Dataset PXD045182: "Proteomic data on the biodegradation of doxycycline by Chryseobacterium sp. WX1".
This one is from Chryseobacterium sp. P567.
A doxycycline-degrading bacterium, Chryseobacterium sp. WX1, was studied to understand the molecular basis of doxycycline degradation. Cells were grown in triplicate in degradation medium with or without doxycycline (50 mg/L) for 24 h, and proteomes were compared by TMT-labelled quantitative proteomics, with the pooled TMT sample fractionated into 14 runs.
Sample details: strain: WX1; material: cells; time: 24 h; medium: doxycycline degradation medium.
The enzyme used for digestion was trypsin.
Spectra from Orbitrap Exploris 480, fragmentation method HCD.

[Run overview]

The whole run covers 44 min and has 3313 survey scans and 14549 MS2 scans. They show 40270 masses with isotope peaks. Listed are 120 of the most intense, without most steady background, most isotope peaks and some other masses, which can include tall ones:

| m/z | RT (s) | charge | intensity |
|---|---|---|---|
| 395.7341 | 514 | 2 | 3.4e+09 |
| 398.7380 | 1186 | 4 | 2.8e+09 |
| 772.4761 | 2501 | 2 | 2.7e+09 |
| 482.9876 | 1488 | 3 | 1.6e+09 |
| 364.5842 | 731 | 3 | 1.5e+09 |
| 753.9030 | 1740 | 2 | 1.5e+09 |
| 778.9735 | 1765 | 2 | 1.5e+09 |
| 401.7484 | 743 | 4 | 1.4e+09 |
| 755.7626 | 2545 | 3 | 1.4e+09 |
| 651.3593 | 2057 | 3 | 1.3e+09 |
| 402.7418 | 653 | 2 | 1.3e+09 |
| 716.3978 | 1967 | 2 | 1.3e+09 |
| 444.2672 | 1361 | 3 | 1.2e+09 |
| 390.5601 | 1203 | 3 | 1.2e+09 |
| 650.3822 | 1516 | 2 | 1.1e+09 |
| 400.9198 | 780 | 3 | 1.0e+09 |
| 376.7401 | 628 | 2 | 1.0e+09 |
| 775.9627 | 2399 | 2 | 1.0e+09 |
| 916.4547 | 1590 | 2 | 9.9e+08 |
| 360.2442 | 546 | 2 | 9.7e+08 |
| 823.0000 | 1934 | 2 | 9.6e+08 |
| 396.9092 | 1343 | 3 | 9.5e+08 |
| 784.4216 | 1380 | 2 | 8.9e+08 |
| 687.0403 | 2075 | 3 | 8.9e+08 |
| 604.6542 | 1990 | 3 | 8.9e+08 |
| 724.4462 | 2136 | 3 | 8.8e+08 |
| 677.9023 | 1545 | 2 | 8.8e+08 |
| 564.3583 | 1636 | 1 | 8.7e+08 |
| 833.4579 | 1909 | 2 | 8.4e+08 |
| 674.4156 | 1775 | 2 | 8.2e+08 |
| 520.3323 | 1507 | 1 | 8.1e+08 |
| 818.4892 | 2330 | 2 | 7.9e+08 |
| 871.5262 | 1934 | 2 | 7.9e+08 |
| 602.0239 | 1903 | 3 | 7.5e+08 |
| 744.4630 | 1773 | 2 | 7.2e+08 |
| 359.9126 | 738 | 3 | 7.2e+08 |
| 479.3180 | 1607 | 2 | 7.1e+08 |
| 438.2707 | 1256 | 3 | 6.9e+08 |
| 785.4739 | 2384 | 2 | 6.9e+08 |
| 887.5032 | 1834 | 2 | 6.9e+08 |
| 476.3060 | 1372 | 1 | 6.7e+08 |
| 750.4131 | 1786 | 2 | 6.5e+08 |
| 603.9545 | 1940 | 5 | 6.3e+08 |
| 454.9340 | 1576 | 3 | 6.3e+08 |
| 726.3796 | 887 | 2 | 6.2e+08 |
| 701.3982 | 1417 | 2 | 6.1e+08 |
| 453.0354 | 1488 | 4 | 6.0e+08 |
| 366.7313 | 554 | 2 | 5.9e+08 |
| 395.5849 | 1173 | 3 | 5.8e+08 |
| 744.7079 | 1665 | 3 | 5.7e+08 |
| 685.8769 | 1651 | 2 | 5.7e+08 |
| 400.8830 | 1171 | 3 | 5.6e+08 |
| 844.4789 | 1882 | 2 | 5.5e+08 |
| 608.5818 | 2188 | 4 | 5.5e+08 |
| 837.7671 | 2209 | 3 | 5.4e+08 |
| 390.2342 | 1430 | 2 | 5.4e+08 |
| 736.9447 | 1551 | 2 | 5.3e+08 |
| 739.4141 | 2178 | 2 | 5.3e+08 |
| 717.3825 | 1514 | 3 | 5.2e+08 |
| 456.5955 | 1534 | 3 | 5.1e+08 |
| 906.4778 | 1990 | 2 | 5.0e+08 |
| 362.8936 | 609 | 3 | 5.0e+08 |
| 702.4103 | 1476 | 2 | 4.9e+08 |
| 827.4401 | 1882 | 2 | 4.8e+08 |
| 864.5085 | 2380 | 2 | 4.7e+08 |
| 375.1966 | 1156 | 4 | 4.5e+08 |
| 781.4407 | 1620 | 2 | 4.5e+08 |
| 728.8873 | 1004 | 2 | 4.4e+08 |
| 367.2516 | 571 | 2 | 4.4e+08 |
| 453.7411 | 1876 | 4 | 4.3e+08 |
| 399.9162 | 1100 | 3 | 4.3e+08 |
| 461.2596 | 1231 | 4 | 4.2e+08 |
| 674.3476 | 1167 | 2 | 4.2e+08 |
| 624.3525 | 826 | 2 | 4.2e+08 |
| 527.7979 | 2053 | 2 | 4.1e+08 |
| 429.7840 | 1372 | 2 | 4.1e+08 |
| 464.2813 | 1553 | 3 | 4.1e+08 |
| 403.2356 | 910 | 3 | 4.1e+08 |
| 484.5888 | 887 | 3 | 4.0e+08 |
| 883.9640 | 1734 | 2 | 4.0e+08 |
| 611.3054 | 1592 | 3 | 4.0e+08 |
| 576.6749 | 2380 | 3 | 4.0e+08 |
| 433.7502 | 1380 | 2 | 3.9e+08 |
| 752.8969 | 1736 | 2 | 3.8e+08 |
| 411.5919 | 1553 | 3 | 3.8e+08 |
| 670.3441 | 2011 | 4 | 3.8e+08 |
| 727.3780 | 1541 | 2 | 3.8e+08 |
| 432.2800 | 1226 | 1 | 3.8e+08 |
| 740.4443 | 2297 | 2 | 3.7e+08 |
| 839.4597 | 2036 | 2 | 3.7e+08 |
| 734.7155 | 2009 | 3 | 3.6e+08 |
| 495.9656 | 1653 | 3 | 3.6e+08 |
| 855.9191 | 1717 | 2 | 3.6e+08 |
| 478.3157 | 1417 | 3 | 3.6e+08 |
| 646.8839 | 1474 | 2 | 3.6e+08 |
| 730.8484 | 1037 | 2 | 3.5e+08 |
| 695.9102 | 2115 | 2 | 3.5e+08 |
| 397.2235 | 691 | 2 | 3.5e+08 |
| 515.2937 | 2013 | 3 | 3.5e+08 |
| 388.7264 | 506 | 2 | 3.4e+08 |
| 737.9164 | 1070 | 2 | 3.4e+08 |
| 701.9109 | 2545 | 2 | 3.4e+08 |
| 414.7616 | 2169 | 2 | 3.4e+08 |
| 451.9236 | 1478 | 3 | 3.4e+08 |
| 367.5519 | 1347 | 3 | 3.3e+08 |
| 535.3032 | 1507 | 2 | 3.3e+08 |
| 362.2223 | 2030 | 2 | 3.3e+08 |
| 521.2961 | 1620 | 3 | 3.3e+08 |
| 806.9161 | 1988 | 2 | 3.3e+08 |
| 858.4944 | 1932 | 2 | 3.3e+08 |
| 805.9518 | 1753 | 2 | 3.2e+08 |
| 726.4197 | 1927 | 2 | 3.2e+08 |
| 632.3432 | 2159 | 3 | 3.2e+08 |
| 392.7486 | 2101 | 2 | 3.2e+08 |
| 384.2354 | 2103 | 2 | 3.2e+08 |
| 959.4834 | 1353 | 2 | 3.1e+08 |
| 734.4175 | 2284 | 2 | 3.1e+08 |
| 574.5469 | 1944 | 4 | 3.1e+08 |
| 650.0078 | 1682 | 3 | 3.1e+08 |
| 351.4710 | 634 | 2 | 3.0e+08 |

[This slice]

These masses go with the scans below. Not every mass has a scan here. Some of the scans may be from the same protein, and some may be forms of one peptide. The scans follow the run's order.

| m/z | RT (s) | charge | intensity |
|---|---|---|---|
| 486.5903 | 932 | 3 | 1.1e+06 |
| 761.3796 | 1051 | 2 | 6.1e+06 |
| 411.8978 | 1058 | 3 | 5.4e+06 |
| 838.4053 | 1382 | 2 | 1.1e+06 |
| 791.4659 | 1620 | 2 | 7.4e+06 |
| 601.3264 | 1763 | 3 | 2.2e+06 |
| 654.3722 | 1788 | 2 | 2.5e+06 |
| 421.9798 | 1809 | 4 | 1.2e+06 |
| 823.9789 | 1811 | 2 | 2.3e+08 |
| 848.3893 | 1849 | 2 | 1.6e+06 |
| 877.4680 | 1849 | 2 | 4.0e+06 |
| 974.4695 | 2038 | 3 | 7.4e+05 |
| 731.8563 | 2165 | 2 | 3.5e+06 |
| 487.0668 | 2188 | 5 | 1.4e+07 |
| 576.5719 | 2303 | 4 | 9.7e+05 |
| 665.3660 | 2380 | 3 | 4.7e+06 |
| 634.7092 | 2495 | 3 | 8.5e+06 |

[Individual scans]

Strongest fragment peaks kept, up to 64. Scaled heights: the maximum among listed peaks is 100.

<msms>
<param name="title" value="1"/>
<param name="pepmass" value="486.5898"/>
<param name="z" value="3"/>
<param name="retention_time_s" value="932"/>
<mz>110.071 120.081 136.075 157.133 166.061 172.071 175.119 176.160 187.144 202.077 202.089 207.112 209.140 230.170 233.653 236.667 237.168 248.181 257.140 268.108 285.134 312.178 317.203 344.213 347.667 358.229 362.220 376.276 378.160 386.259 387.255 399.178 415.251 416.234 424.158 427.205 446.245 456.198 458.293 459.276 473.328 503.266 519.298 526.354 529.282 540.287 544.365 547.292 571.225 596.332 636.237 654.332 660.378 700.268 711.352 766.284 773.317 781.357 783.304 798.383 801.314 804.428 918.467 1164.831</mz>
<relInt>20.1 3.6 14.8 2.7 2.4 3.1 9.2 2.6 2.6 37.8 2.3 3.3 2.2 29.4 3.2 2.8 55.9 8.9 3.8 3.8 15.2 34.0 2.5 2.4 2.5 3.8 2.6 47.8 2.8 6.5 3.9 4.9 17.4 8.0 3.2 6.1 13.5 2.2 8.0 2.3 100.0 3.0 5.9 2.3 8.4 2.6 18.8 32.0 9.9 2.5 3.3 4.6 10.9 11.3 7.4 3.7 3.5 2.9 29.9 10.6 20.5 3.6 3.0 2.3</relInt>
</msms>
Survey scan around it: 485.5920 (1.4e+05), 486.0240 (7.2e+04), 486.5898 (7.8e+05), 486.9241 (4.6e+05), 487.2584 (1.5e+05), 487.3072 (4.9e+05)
Peptide: (+229.16)-TN(+0.98)TISGNIN(+0.98)HR
Match confidence: 0.98
Peaks accounted for:
175.119 y1 +R
312.178 y2 +H
427.205 y3 +N(+0.98)
540.287 y4 +I
654.332 y5 +N
711.352 y6 +G
798.383 y7 +S
446.245 b2 +(+229.16)-TN(+0.98)
547.292 b3 +T
660.378 b4 +I
804.428 b6 +SG
918.467 b7 +N
347.667 y6-17^2
781.357 y7-17
529.282 b3-18
519.298 a3
110.071 immonium H
230.170 cleaved tag

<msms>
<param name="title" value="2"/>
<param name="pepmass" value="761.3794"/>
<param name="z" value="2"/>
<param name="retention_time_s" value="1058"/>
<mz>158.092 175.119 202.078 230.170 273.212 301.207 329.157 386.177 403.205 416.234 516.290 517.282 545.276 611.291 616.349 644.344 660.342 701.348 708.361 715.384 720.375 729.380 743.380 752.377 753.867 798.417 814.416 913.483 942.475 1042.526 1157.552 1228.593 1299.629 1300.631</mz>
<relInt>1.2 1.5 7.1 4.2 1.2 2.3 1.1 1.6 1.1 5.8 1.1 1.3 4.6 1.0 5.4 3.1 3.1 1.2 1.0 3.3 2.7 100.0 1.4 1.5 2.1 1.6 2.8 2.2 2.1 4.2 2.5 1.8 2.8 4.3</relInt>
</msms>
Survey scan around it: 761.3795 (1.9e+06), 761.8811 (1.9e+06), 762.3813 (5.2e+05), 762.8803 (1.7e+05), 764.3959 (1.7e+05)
Peptide: (+229.16)-ADEVAM(+15.99)GSIGGGGR
Match confidence: 0.99
Peaks accounted for:
175.119 y1 +R
403.205 y5
516.290 y6 +I
660.342 y8 +GS
301.207 b1 +(+229.16)-A
416.234 b2 +D
545.276 b3 +E
644.344 b4 +V
715.384 b5 +A
158.092 y1-17
329.157 y4-17
386.177 y5-17
743.380 y9-64
814.416 y10-64
913.483 y11-64
1042.526 y12-64
1157.552 y13-64
798.417 b6-64
942.475 b8-64
273.212 a1
517.282 a3
616.349 a4
729.380 precursor-64^2
752.377 precursor-18^2
230.170 cleaved tag

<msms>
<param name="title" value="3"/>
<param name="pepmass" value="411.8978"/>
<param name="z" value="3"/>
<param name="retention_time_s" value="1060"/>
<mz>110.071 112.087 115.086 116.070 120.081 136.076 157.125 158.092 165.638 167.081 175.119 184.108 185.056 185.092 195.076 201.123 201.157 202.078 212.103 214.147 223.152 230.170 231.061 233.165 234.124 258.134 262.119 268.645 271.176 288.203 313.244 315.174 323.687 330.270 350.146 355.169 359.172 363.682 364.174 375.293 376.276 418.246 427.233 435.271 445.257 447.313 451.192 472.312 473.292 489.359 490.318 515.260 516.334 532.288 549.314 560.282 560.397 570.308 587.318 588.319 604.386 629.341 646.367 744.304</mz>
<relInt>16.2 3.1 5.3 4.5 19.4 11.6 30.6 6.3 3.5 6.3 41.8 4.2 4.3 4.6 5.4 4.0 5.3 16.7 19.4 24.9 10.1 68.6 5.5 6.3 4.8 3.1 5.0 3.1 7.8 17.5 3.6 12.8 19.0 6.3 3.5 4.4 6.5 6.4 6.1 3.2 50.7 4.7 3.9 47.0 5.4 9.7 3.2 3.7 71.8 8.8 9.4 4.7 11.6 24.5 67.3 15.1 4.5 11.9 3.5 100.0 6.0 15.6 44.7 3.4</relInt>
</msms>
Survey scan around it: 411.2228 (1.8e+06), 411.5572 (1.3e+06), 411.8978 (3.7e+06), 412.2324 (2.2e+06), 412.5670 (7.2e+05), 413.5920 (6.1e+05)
Peptide: K(+229.16)DDPNFIR
Match confidence: 0.70
Lower-ranked matches: (+229.16)-KDDPNFIR, 0.20
Peaks accounted for (best match):
175.119 y1 +R
288.203 y2 +I
435.271 y3 +F
549.314 y4 +N
646.367 y5 +P
323.687 y5^2
473.292 b2 +K(+229.16)D
588.319 b3 +D
158.092 y1-17
271.176 y2-17
418.246 y3-17
532.288 y4-17
629.341 y5-17
315.174 y5-17^2
570.308 b3-18
330.270 a1
184.108 internal PN-28
212.103 internal PN
231.061 internal DD
234.124 internal NF-28
262.119 internal NF
359.172 internal PNF
112.087 immonium R-17
120.081 immonium F
230.170 cleaved tag

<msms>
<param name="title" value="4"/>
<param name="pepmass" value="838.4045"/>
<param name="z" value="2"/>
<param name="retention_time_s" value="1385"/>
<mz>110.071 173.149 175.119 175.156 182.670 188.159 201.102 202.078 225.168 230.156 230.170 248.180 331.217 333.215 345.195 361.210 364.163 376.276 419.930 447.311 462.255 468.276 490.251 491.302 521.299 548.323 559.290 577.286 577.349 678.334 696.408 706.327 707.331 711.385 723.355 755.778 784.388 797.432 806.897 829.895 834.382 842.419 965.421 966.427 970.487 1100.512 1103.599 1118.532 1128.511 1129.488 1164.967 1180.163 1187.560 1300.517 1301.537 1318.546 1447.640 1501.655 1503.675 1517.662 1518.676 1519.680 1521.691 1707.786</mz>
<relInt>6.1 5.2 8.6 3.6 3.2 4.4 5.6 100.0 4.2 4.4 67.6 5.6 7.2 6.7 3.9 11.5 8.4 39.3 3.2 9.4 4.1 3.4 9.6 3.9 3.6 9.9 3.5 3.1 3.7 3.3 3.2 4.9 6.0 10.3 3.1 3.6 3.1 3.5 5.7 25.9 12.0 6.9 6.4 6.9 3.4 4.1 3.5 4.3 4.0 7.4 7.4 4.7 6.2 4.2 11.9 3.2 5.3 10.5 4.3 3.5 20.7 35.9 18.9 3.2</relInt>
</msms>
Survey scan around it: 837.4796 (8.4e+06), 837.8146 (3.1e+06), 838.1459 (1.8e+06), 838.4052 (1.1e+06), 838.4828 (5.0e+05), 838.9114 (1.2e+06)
Peptide: (+229.16)-MESEQMYGDK(+229.16)
Match confidence: 0.99
Peaks accounted for:
376.276 y1 +K(+229.16)
491.302 y2 +D
548.323 y3 +G
711.385 y4 +Y
842.419 y5 +M
970.487 y6 +Q
361.210 b1 +(+229.16)-M
490.251 b2 +E
577.286 b3 +S
706.327 b4 +E
834.382 b5 +Q
965.421 b6 +M
1300.517 b9 +YGD
333.215 a1
462.255 a2
678.334 a4
829.895 precursor-17^2
230.170 cleaved tag
966.427 b6+i

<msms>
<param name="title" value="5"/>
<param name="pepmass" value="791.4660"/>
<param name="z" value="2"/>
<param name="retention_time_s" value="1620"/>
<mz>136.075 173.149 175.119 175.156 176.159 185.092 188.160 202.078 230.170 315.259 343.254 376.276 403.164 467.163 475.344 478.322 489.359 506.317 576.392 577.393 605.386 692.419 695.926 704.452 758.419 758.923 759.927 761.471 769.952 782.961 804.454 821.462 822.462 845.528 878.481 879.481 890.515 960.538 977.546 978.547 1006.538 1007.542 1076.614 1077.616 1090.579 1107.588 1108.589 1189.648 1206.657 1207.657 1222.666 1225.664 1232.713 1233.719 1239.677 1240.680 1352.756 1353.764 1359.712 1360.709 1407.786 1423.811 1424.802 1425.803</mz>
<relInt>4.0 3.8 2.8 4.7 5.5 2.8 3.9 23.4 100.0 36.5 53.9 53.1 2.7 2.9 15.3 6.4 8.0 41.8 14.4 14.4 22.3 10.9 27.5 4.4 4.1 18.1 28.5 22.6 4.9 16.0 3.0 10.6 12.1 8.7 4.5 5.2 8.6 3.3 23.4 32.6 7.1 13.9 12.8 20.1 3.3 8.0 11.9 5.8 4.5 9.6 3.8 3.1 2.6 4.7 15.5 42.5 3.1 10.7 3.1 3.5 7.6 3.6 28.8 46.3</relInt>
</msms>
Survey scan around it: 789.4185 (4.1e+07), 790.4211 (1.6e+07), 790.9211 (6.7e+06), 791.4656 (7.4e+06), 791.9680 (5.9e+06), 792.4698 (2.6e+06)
Peptide: (+229.16)-IYVSEGQTVK(+229.16)
Match confidence: 0.99
Peaks accounted for:
376.276 y1 +K(+229.16)
475.344 y2 +V
576.392 y3 +T
704.452 y4 +Q
761.471 y5 +G
890.515 y6 +E
977.546 y7 +S
1076.614 y8 +V
1239.677 y9 +Y
343.254 b1 +(+229.16)-I
506.317 b2 +Y
605.386 b3 +V
692.419 b4 +S
821.462 b5 +E
878.481 b6 +G
1006.538 b7 +Q
1107.588 b8 +T
1206.657 b9 +V
315.259 a1
478.322 a2
577.393 a3
978.547 a7
136.075 immonium Y
230.170 cleaved tag

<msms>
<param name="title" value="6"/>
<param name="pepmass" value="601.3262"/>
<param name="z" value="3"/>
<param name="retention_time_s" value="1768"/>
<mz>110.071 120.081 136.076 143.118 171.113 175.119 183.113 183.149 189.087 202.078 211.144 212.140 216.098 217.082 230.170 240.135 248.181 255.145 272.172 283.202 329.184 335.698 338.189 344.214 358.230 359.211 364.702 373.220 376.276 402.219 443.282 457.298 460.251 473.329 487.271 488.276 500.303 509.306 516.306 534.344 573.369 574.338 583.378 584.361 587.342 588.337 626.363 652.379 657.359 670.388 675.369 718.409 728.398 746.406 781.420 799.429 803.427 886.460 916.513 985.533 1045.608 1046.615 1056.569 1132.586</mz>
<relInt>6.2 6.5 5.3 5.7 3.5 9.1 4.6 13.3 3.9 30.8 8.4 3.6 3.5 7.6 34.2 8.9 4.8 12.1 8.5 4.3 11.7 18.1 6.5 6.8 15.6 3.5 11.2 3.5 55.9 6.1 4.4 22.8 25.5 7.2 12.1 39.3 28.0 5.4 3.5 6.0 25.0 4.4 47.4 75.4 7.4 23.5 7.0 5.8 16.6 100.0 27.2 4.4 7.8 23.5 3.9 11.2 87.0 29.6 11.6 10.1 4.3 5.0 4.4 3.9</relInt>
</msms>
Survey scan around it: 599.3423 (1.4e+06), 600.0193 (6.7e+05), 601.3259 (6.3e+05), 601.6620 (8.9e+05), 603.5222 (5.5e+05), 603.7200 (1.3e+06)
Peptide: (+229.16)-QVMSAGLSEPLSTPR
Match confidence: 0.99
Peaks accounted for:
175.119 y1 +R
272.172 y2 +P
373.220 y3 +T
460.251 y4 +S
670.388 y6 +PL
335.698 y6^2
799.429 y7 +E
886.460 y8 +S
1056.569 y10 +GL
358.230 b1 +(+229.16)-Q
457.298 b2 +V
588.337 b3 +M
675.369 b4 +S
746.406 b5 +A
803.427 b6 +G
916.513 b7 +L
1132.586 b9 +SE
255.145 y2-17
652.379 y6-18
781.420 y7-18
657.359 b4-18
728.398 b5-18
985.533 b8-18
718.409 a5
143.118 internal GL-28
171.113 internal GL
183.149 internal PL-28
189.087 internal ST
211.144 internal PL
216.098 internal SAG
217.082 internal SE
329.184 internal SAGL
230.170 cleaved tag

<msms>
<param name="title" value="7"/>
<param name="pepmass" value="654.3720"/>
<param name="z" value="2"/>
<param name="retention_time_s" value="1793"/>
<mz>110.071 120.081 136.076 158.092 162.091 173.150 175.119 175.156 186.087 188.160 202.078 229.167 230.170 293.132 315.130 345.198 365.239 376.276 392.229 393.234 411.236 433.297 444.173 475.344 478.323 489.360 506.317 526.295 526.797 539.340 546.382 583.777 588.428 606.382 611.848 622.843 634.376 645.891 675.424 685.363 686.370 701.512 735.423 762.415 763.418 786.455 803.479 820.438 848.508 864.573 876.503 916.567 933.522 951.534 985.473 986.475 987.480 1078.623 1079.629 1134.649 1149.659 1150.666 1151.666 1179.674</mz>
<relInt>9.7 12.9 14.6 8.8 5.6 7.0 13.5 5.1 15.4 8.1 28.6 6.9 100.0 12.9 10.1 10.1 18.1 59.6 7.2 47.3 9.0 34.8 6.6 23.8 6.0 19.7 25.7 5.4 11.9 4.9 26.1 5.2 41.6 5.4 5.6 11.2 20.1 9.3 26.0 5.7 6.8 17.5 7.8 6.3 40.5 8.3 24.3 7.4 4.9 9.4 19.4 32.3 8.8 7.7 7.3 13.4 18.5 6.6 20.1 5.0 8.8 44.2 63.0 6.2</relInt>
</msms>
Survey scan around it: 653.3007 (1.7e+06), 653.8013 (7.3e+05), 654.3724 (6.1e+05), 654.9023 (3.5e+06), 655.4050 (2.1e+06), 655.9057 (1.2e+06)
Peptide: NAEEYILVK(+229.16)
Match confidence: 0.99
Peaks accounted for:
376.276 y1 +K(+229.16)
475.344 y2 +V
588.428 y3 +L
701.512 y4 +I
864.573 y5 +Y
186.087 b2 +NA
315.130 b3 +E
444.173 b4 +E
158.092 a2
136.076 immonium Y
230.170 cleaved tag

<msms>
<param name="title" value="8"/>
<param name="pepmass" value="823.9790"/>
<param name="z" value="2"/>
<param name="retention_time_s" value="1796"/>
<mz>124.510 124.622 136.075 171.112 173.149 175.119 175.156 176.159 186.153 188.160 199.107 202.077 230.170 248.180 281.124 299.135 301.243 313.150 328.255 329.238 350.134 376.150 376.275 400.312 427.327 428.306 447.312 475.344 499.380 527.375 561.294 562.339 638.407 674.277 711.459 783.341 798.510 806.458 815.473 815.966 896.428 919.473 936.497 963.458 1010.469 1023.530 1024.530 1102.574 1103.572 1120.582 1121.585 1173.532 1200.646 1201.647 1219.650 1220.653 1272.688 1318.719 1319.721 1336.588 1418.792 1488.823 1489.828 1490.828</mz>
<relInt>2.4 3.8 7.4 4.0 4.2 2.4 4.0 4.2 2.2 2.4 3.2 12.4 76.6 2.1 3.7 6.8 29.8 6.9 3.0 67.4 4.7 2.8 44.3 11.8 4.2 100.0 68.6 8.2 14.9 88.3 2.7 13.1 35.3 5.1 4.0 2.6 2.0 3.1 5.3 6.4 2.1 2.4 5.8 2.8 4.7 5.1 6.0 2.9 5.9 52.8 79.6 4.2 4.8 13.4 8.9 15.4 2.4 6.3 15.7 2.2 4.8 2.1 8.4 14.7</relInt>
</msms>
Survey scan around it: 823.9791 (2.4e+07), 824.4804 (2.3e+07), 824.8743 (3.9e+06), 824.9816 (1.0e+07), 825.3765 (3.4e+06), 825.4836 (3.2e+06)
Peptide: (+229.16)-VVVPSNPYDAK(+229.16)
Match confidence: 0.99
Peaks accounted for:
376.275 y1 +K(+229.16)
447.312 y2 +A
562.339 y3 +D
936.497 y6 +NPY
1023.530 y7 +S
1120.582 y8 +P
1219.650 y9 +V
1318.719 y10 +V
329.238 b1 +(+229.16)-V
428.306 b2 +V
527.375 b3 +V
711.459 b5 +PS
1200.646 b9
919.473 y6-17
1102.574 y8-18
1201.647 y9-18
301.243 a1
400.312 a2
499.380 a3
815.473 precursor-17^2
281.124 internal PSN-18
299.135 internal PSN
350.134 internal YDA
376.150 internal PYD
674.277 internal PSNPYD
136.075 immonium Y
230.170 cleaved tag
1024.530 y7+i

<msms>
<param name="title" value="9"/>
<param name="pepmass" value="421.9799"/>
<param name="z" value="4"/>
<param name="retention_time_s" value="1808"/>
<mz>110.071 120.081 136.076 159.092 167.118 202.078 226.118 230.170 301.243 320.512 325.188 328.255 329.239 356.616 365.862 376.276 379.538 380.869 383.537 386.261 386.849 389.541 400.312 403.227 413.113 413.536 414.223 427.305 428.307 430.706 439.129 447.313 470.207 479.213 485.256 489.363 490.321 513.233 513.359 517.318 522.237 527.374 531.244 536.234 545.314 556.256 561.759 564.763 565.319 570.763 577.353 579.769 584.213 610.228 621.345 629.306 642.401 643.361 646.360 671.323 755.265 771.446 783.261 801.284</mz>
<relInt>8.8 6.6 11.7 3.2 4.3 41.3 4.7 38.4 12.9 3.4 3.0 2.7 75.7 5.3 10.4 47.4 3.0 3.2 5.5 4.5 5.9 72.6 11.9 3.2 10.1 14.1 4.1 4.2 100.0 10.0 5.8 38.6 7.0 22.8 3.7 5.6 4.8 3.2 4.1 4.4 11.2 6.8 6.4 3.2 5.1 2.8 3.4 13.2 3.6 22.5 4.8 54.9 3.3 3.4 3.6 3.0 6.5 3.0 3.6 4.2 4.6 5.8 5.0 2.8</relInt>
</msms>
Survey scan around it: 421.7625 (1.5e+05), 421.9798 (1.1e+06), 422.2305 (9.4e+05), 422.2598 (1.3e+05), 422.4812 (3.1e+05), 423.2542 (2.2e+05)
Against scan 8, the neutral mass is about 37.95 Da heavier. The peaks in common include that scan's b1, b2, b3, y1 and y2.
Peptide: (+229.16)-VVVPSNPYDAK(+229.16) plus a calcium ion in place of two protons (+37.947 Da), site not determined
Match confidence: 0.90
Peaks accounted for:
376.276 y1 +K(+229.16)
447.313 y2 +A
430.706 y5^2 +PYD(+37.95)
531.244 y7^2 +SN
579.769 y8^2 +P
629.306 y9^2 +V
329.239 b1 +(+229.16)-V
428.307 b2 +V
527.374 b3 +V
479.213 y6-17^2
522.237 y7-18^2
570.763 y8-18^2
301.243 a1
400.312 a2
136.076 immonium Y
230.170 cleaved tag

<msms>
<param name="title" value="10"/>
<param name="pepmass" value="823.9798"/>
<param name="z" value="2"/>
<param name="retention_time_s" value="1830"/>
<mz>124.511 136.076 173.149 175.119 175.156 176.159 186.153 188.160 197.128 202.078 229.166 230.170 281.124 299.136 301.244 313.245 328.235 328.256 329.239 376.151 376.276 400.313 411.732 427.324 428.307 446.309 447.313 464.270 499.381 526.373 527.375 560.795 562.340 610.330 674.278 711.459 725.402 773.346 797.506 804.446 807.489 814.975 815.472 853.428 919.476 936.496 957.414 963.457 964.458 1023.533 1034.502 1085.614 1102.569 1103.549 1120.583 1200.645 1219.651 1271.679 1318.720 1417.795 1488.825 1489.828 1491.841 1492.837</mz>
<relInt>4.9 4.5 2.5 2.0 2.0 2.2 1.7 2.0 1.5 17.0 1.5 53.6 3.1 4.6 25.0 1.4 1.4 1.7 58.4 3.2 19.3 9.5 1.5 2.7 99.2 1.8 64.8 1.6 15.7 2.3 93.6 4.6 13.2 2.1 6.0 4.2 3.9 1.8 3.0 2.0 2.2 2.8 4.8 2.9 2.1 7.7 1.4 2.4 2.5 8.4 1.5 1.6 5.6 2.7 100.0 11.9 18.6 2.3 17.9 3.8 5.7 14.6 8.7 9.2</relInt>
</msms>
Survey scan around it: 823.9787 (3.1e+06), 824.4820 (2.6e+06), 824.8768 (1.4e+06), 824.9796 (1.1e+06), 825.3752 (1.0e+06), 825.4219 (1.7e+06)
Same precursor as scan 8. Shared peaks include that scan's y1, y2, y3, y6, y7, y8, y9 and y10.
Peptide: (+229.16)-VVVPSNPYDAK(+229.16)
Match confidence: 0.99
Peaks accounted for:
376.276 y1 +K(+229.16)
447.313 y2 +A
562.340 y3 +D
725.402 y4 +Y
411.732 y5^2 +P
936.496 y6 +N
1023.533 y7 +S
1120.583 y8 +P
560.795 y8^2
1219.651 y9 +V
610.330 y9^2
1318.720 y10 +V
329.239 b1 +(+229.16)-V
428.307 b2 +V
527.375 b3 +V
711.459 b5 +PS
1085.614 b8 +NPY
1200.645 b9 +D
1271.679 b10 +A
804.446 y5-18
919.476 y6-17
1102.569 y8-18
1103.549 y8-17
807.489 b6-18
301.244 a1
400.313 a2
499.381 a3
814.975 precursor-18^2
815.472 precursor-17^2
197.128 internal VP
281.124 internal PSN-18
299.136 internal PSN
376.151 internal PYD
674.278 internal PSNPYD
136.076 immonium Y
230.170 cleaved tag

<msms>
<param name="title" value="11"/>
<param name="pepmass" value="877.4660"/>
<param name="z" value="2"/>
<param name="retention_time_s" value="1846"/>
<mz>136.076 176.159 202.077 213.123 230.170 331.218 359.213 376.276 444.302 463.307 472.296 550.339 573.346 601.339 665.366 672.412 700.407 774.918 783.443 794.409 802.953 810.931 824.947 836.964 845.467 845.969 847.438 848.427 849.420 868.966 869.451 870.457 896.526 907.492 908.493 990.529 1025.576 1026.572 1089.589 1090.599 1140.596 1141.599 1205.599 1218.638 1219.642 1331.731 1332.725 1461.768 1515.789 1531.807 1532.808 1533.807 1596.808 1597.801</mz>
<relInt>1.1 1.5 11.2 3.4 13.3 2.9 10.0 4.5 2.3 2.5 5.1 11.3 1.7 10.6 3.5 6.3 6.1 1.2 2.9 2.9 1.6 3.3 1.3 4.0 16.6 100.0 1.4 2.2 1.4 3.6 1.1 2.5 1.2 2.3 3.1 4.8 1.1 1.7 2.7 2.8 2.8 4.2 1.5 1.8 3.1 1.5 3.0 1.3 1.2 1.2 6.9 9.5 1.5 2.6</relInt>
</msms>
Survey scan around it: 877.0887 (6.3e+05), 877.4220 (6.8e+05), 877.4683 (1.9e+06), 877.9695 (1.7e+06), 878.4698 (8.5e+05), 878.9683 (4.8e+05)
Peptide: (+229.16)-EIEVM(+15.99)LEDSSK(+229.16)
Match confidence: 0.99
Peaks accounted for:
376.276 y1 +K(+229.16)
463.307 y2 +S
550.339 y3 +S
665.366 y4 +D
794.409 y5 +E
907.492 y6 +L
359.213 b1 +(+229.16)-E
472.296 b2 +I
601.339 b3 +E
700.407 b4 +V
847.438 b5 +M(+15.99)
990.529 y7-64
1218.638 y9-64
1331.731 y10-64
783.443 b5-64
896.526 b6-64
1025.576 b7-64
1140.596 b8-64
331.218 a1
444.302 a2
573.346 a3
672.412 a4
845.467 precursor-64^2
230.170 cleaved tag

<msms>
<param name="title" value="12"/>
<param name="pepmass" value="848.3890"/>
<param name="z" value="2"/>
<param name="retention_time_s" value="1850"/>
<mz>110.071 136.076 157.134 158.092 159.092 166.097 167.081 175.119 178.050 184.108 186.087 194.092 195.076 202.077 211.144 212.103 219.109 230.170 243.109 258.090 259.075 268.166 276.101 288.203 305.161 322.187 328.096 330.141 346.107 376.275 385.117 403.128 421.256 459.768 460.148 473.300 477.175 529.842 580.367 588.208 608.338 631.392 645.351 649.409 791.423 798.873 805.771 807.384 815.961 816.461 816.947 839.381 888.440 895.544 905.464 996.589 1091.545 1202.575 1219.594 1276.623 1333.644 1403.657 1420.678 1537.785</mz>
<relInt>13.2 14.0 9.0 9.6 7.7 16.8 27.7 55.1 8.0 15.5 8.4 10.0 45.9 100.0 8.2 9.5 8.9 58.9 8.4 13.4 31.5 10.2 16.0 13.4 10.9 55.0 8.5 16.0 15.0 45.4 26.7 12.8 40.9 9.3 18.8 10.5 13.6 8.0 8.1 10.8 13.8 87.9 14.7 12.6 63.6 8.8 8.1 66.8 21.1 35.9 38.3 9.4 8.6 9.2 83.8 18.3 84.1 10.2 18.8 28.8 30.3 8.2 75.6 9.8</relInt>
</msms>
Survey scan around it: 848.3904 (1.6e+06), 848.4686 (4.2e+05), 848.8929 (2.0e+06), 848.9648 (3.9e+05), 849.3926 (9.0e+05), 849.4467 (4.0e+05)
Peptide: QM(+15.99)SGGQWNC(+57.02)PIVFR
Match confidence: 0.99
Peaks accounted for:
175.119 y1 +R
322.187 y2 +F
421.256 y3 +V
631.392 y5 +PI
791.423 y6 +C(+57.02)
905.464 y7 +N
1091.545 y8 +W
1219.594 y9 +Q
1276.623 y10 +G
1333.644 y11 +G
1420.678 y12 +S
276.101 b2 +QM(+15.99)
477.175 b5 +SGG
158.092 y1-17
305.161 y2-17
888.440 y7-17
1202.575 y9-17
1403.657 y12-17
212.103 b2-64
258.090 b2-18
259.075 b2-17
346.107 b3-17
403.128 b4-17
460.148 b5-17
588.208 b6-17
839.381 precursor-18^2
186.087 internal GQ
211.144 internal PI
243.109 internal GGQ
330.141 internal SGGQ
159.092 immonium W

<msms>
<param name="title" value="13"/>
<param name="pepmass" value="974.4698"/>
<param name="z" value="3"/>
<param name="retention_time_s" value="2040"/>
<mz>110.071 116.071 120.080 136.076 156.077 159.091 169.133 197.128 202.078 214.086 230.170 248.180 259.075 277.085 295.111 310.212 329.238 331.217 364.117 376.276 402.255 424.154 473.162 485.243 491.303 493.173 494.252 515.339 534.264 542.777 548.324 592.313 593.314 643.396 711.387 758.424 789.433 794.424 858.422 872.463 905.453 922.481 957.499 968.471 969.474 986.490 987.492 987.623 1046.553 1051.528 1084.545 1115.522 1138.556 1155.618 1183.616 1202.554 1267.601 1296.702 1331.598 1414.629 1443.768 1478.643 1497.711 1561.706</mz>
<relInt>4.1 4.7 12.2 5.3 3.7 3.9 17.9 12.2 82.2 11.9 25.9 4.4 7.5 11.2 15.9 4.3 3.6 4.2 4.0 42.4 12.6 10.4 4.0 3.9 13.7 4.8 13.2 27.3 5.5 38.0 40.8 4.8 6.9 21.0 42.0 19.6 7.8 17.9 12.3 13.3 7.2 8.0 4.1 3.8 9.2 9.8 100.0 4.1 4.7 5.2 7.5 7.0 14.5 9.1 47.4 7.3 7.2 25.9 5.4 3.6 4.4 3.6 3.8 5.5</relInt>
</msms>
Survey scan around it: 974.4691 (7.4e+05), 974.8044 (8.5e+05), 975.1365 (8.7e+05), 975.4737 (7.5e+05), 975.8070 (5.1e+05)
Compared with scan 4, this peptide measures about 1245.59 Da heavier. The peaks in common include that scan's y1, y2, y3 and y4.
Peptide: (+229.16)-TAIQDNDPVIFM(+15.99)ESEQM(+15.99)YGDK(+229.16)
Match confidence: 0.99
Peaks accounted for:
376.276 y1 +K(+229.16)
491.303 y2 +D
548.324 y3 +G
711.387 y4 +Y
858.422 y5 +M(+15.99)
986.490 y6 +Q
1115.522 y7 +E
1202.554 y8 +S
1331.598 y9 +E
1478.643 y10 +M(+15.99)
331.217 b1 +(+229.16)-T
402.255 b2 +A
515.339 b3 +I
643.396 b4 +Q
758.424 b5 +D
872.463 b6 +N
987.492 b7 +D
1084.545 b8 +P
1183.616 b9 +V
1296.702 b10 +I
1443.768 b11 +F
794.424 y5-64
922.481 y6-64
1051.528 y7-64
1138.556 y8-64
1267.601 y9-64
1414.629 y10-64
1561.706 y11-64
1155.618 a9
968.471 precursor-18^3
169.133 internal PV-28
197.128 internal PV
259.075 internal M(+15.99)E-18
277.085 internal M(+15.99)E
295.111 internal FM(+15.99)
310.212 internal PVI
364.117 internal M(+15.99)ES
424.154 internal FM(+15.99)E
473.162 internal QDND
120.080 immonium F
136.076 immonium Y
230.170 cleaved tag

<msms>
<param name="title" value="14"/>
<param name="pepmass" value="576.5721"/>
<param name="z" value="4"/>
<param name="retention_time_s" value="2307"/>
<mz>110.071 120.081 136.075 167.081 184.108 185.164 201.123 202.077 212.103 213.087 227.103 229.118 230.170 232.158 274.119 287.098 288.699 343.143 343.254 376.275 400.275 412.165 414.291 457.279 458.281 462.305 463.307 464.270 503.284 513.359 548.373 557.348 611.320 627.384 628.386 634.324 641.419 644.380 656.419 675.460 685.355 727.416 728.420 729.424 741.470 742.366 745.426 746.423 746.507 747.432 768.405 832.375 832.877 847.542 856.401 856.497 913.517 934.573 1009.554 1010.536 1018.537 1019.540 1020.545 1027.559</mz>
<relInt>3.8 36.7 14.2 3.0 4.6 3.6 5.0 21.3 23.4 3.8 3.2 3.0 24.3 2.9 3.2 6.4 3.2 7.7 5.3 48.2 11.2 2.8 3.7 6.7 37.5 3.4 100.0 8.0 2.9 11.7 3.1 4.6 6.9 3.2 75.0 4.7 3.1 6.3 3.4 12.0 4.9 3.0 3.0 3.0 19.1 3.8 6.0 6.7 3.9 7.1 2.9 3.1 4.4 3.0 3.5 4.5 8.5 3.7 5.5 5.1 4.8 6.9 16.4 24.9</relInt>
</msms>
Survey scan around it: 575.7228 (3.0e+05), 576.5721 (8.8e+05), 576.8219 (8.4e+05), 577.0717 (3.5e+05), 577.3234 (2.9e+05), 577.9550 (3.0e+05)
Peptide: (+229.16)-GLLDIN(+0.98)GNPNMSTAVISK(+229.16)
Match confidence: 0.99
Peaks accounted for:
376.275 y1 +K(+229.16)
463.307 y2 +S
232.158 y2^2
288.699 y3^2 +I
675.460 y4 +V
847.542 y6 +TA
934.573 y7 +S
400.275 b2 +(+229.16)-GL
513.359 b3 +L
628.386 b4 +D
741.470 b5 +I
856.497 b6 +N(+0.98)
913.517 b7 +G
1027.559 b8 +N
1009.554 b8-18
1010.536 b8-17
184.108 internal NP-28
201.123 internal IS
212.103 internal NP
229.118 internal LD
287.098 internal N(+0.98)GN
343.143 internal PNM
230.170 cleaved tag

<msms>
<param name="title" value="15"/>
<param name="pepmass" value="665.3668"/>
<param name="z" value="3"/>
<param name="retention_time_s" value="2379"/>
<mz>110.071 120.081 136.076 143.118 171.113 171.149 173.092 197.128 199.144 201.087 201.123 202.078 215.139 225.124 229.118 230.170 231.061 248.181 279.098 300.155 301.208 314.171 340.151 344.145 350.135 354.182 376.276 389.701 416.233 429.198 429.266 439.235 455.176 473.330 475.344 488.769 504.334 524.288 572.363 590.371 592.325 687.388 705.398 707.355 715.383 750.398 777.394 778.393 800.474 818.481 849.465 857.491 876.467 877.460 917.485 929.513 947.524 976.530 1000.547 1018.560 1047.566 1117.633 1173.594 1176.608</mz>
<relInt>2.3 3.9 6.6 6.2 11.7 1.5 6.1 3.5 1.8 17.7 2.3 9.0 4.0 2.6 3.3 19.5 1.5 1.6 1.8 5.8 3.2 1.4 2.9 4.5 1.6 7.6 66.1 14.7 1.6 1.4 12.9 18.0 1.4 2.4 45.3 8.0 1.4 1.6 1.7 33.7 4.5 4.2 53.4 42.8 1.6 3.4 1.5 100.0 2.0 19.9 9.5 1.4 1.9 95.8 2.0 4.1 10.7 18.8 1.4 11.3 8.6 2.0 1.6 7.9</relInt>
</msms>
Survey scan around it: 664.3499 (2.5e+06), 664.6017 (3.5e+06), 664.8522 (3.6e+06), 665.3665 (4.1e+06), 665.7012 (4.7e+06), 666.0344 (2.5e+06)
Peptide: (+229.16)-AQYDAVVAELDDVK(+229.16)
Match confidence: 0.99
Peaks accounted for:
376.276 y1 +K(+229.16)
475.344 y2 +V
590.371 y3 +D
705.398 y4 +D
818.481 y5 +L
947.524 y6 +E
1018.560 y7 +A
1117.633 y8 +V
301.208 b1 +(+229.16)-A
429.266 b2 +Q
592.325 b3 +Y
707.355 b4 +D
778.393 b5 +A
877.460 b6 +V
976.530 b7 +V
1047.566 b8 +A
1176.608 b9 +E
572.363 y3-18
687.388 y4-18
800.474 y5-18
929.513 y6-18
1000.547 y7-18
750.398 a5
849.465 a6
143.118 internal AV-28
171.113 internal AV
171.149 internal VV-28
173.092 internal AE-28
199.144 internal VV
201.087 internal AE
201.123 internal LD-28
229.118 internal LD
231.061 internal DD
279.098 internal YD
300.155 internal VAE
314.171 internal AEL
344.145 internal LDD
350.135 internal YDA
429.198 internal AELD
136.076 immonium Y
230.170 cleaved tag

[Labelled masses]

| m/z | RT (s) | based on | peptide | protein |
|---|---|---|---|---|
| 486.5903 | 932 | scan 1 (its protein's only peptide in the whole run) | (+229.16)-TN(+0.98)TISGNIN(+0.98)HR | SusC/RagA family TonB-linked outer membrane protein (A0AAD0YUD4) (rests on one peptide) |
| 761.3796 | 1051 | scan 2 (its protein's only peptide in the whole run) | (+229.16)-ADEVAM(+15.99)GSIGGGGR | hisS (rests on one peptide) |
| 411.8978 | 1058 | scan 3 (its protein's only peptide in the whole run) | K(+229.16)DDPNFIR (site uncertain) | Lipoprotein (A0A411DKS1) (rests on one peptide) |
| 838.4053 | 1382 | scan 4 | (+229.16)-MESEQMYGDK(+229.16) | Pyruvate dehydrogenase complex E1 component subunit beta (A0AAD0YWH7) |
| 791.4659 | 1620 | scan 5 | (+229.16)-IYVSEGQTVK(+229.16) | Biotin/lipoyl-binding protein (A0A411DIS1) |
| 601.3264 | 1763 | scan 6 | (+229.16)-QVMSAGLSEPLSTPR | rimP |
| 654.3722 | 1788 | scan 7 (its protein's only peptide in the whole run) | NAEEYILVK(+229.16) | S9 family peptidase (A0AAD1DVF7) (rests on one peptide) |
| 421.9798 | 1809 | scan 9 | (+229.16)-VVVPSNPYDAK(+229.16) plus a calcium ion in place of two protons (+37.947 Da), site not determined | Pyruvate dehydrogenase complex E1 component subunit beta (A0AAD0YWH7) |
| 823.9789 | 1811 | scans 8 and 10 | (+229.16)-VVVPSNPYDAK(+229.16) | Pyruvate dehydrogenase complex E1 component subunit beta (A0AAD0YWH7) |
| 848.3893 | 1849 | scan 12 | QM(+15.99)SGGQWNC(+57.02)PIVFR | Pyruvate dehydrogenase complex E1 component subunit beta (A0AAD0YWH7) |
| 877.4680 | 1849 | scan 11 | (+229.16)-EIEVM(+15.99)LEDSSK(+229.16) | rimP |
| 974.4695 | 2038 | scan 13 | (+229.16)-TAIQDNDPVIFM(+15.99)ESEQM(+15.99)YGDK(+229.16) | Pyruvate dehydrogenase complex E1 component subunit beta (A0AAD0YWH7) |
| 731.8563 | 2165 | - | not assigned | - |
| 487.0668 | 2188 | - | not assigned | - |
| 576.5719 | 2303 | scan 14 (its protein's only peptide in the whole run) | (+229.16)-GLLDIN(+0.98)GNPNMSTAVISK(+229.16) | DUF4595 domain-containing protein (A0A411DRB0) (rests on one peptide) |
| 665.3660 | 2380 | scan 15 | (+229.16)-AQYDAVVAELDDVK(+229.16) | Biotin/lipoyl-binding protein (A0A411DIS1) |
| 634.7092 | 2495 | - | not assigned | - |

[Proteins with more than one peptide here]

- Scans 4, 8, 9, 10, 12 and 13: 4 peptides of Pyruvate dehydrogenase complex E1 component subunit beta (EG352_10805, A0AAD0YWH7, Chryseobacterium indologenes). These scans cover residues 103-116, 145-155 and 160-180 of its 326 residues.
- Scans 5 and 15: 2 peptides of Biotin/lipoyl-binding protein (EU348_02920, A0A411DIS1, Chryseobacterium indologenes). These scans cover residues 50-59 and 152-165 of its 318 residues.
- Scans 6 and 11: 2 peptides of Ribosome maturation factor RimP (rimP, A0A411DR22, Chryseobacterium indologenes). These scans cover residues 70-84 and 93-103 of its 155 residues.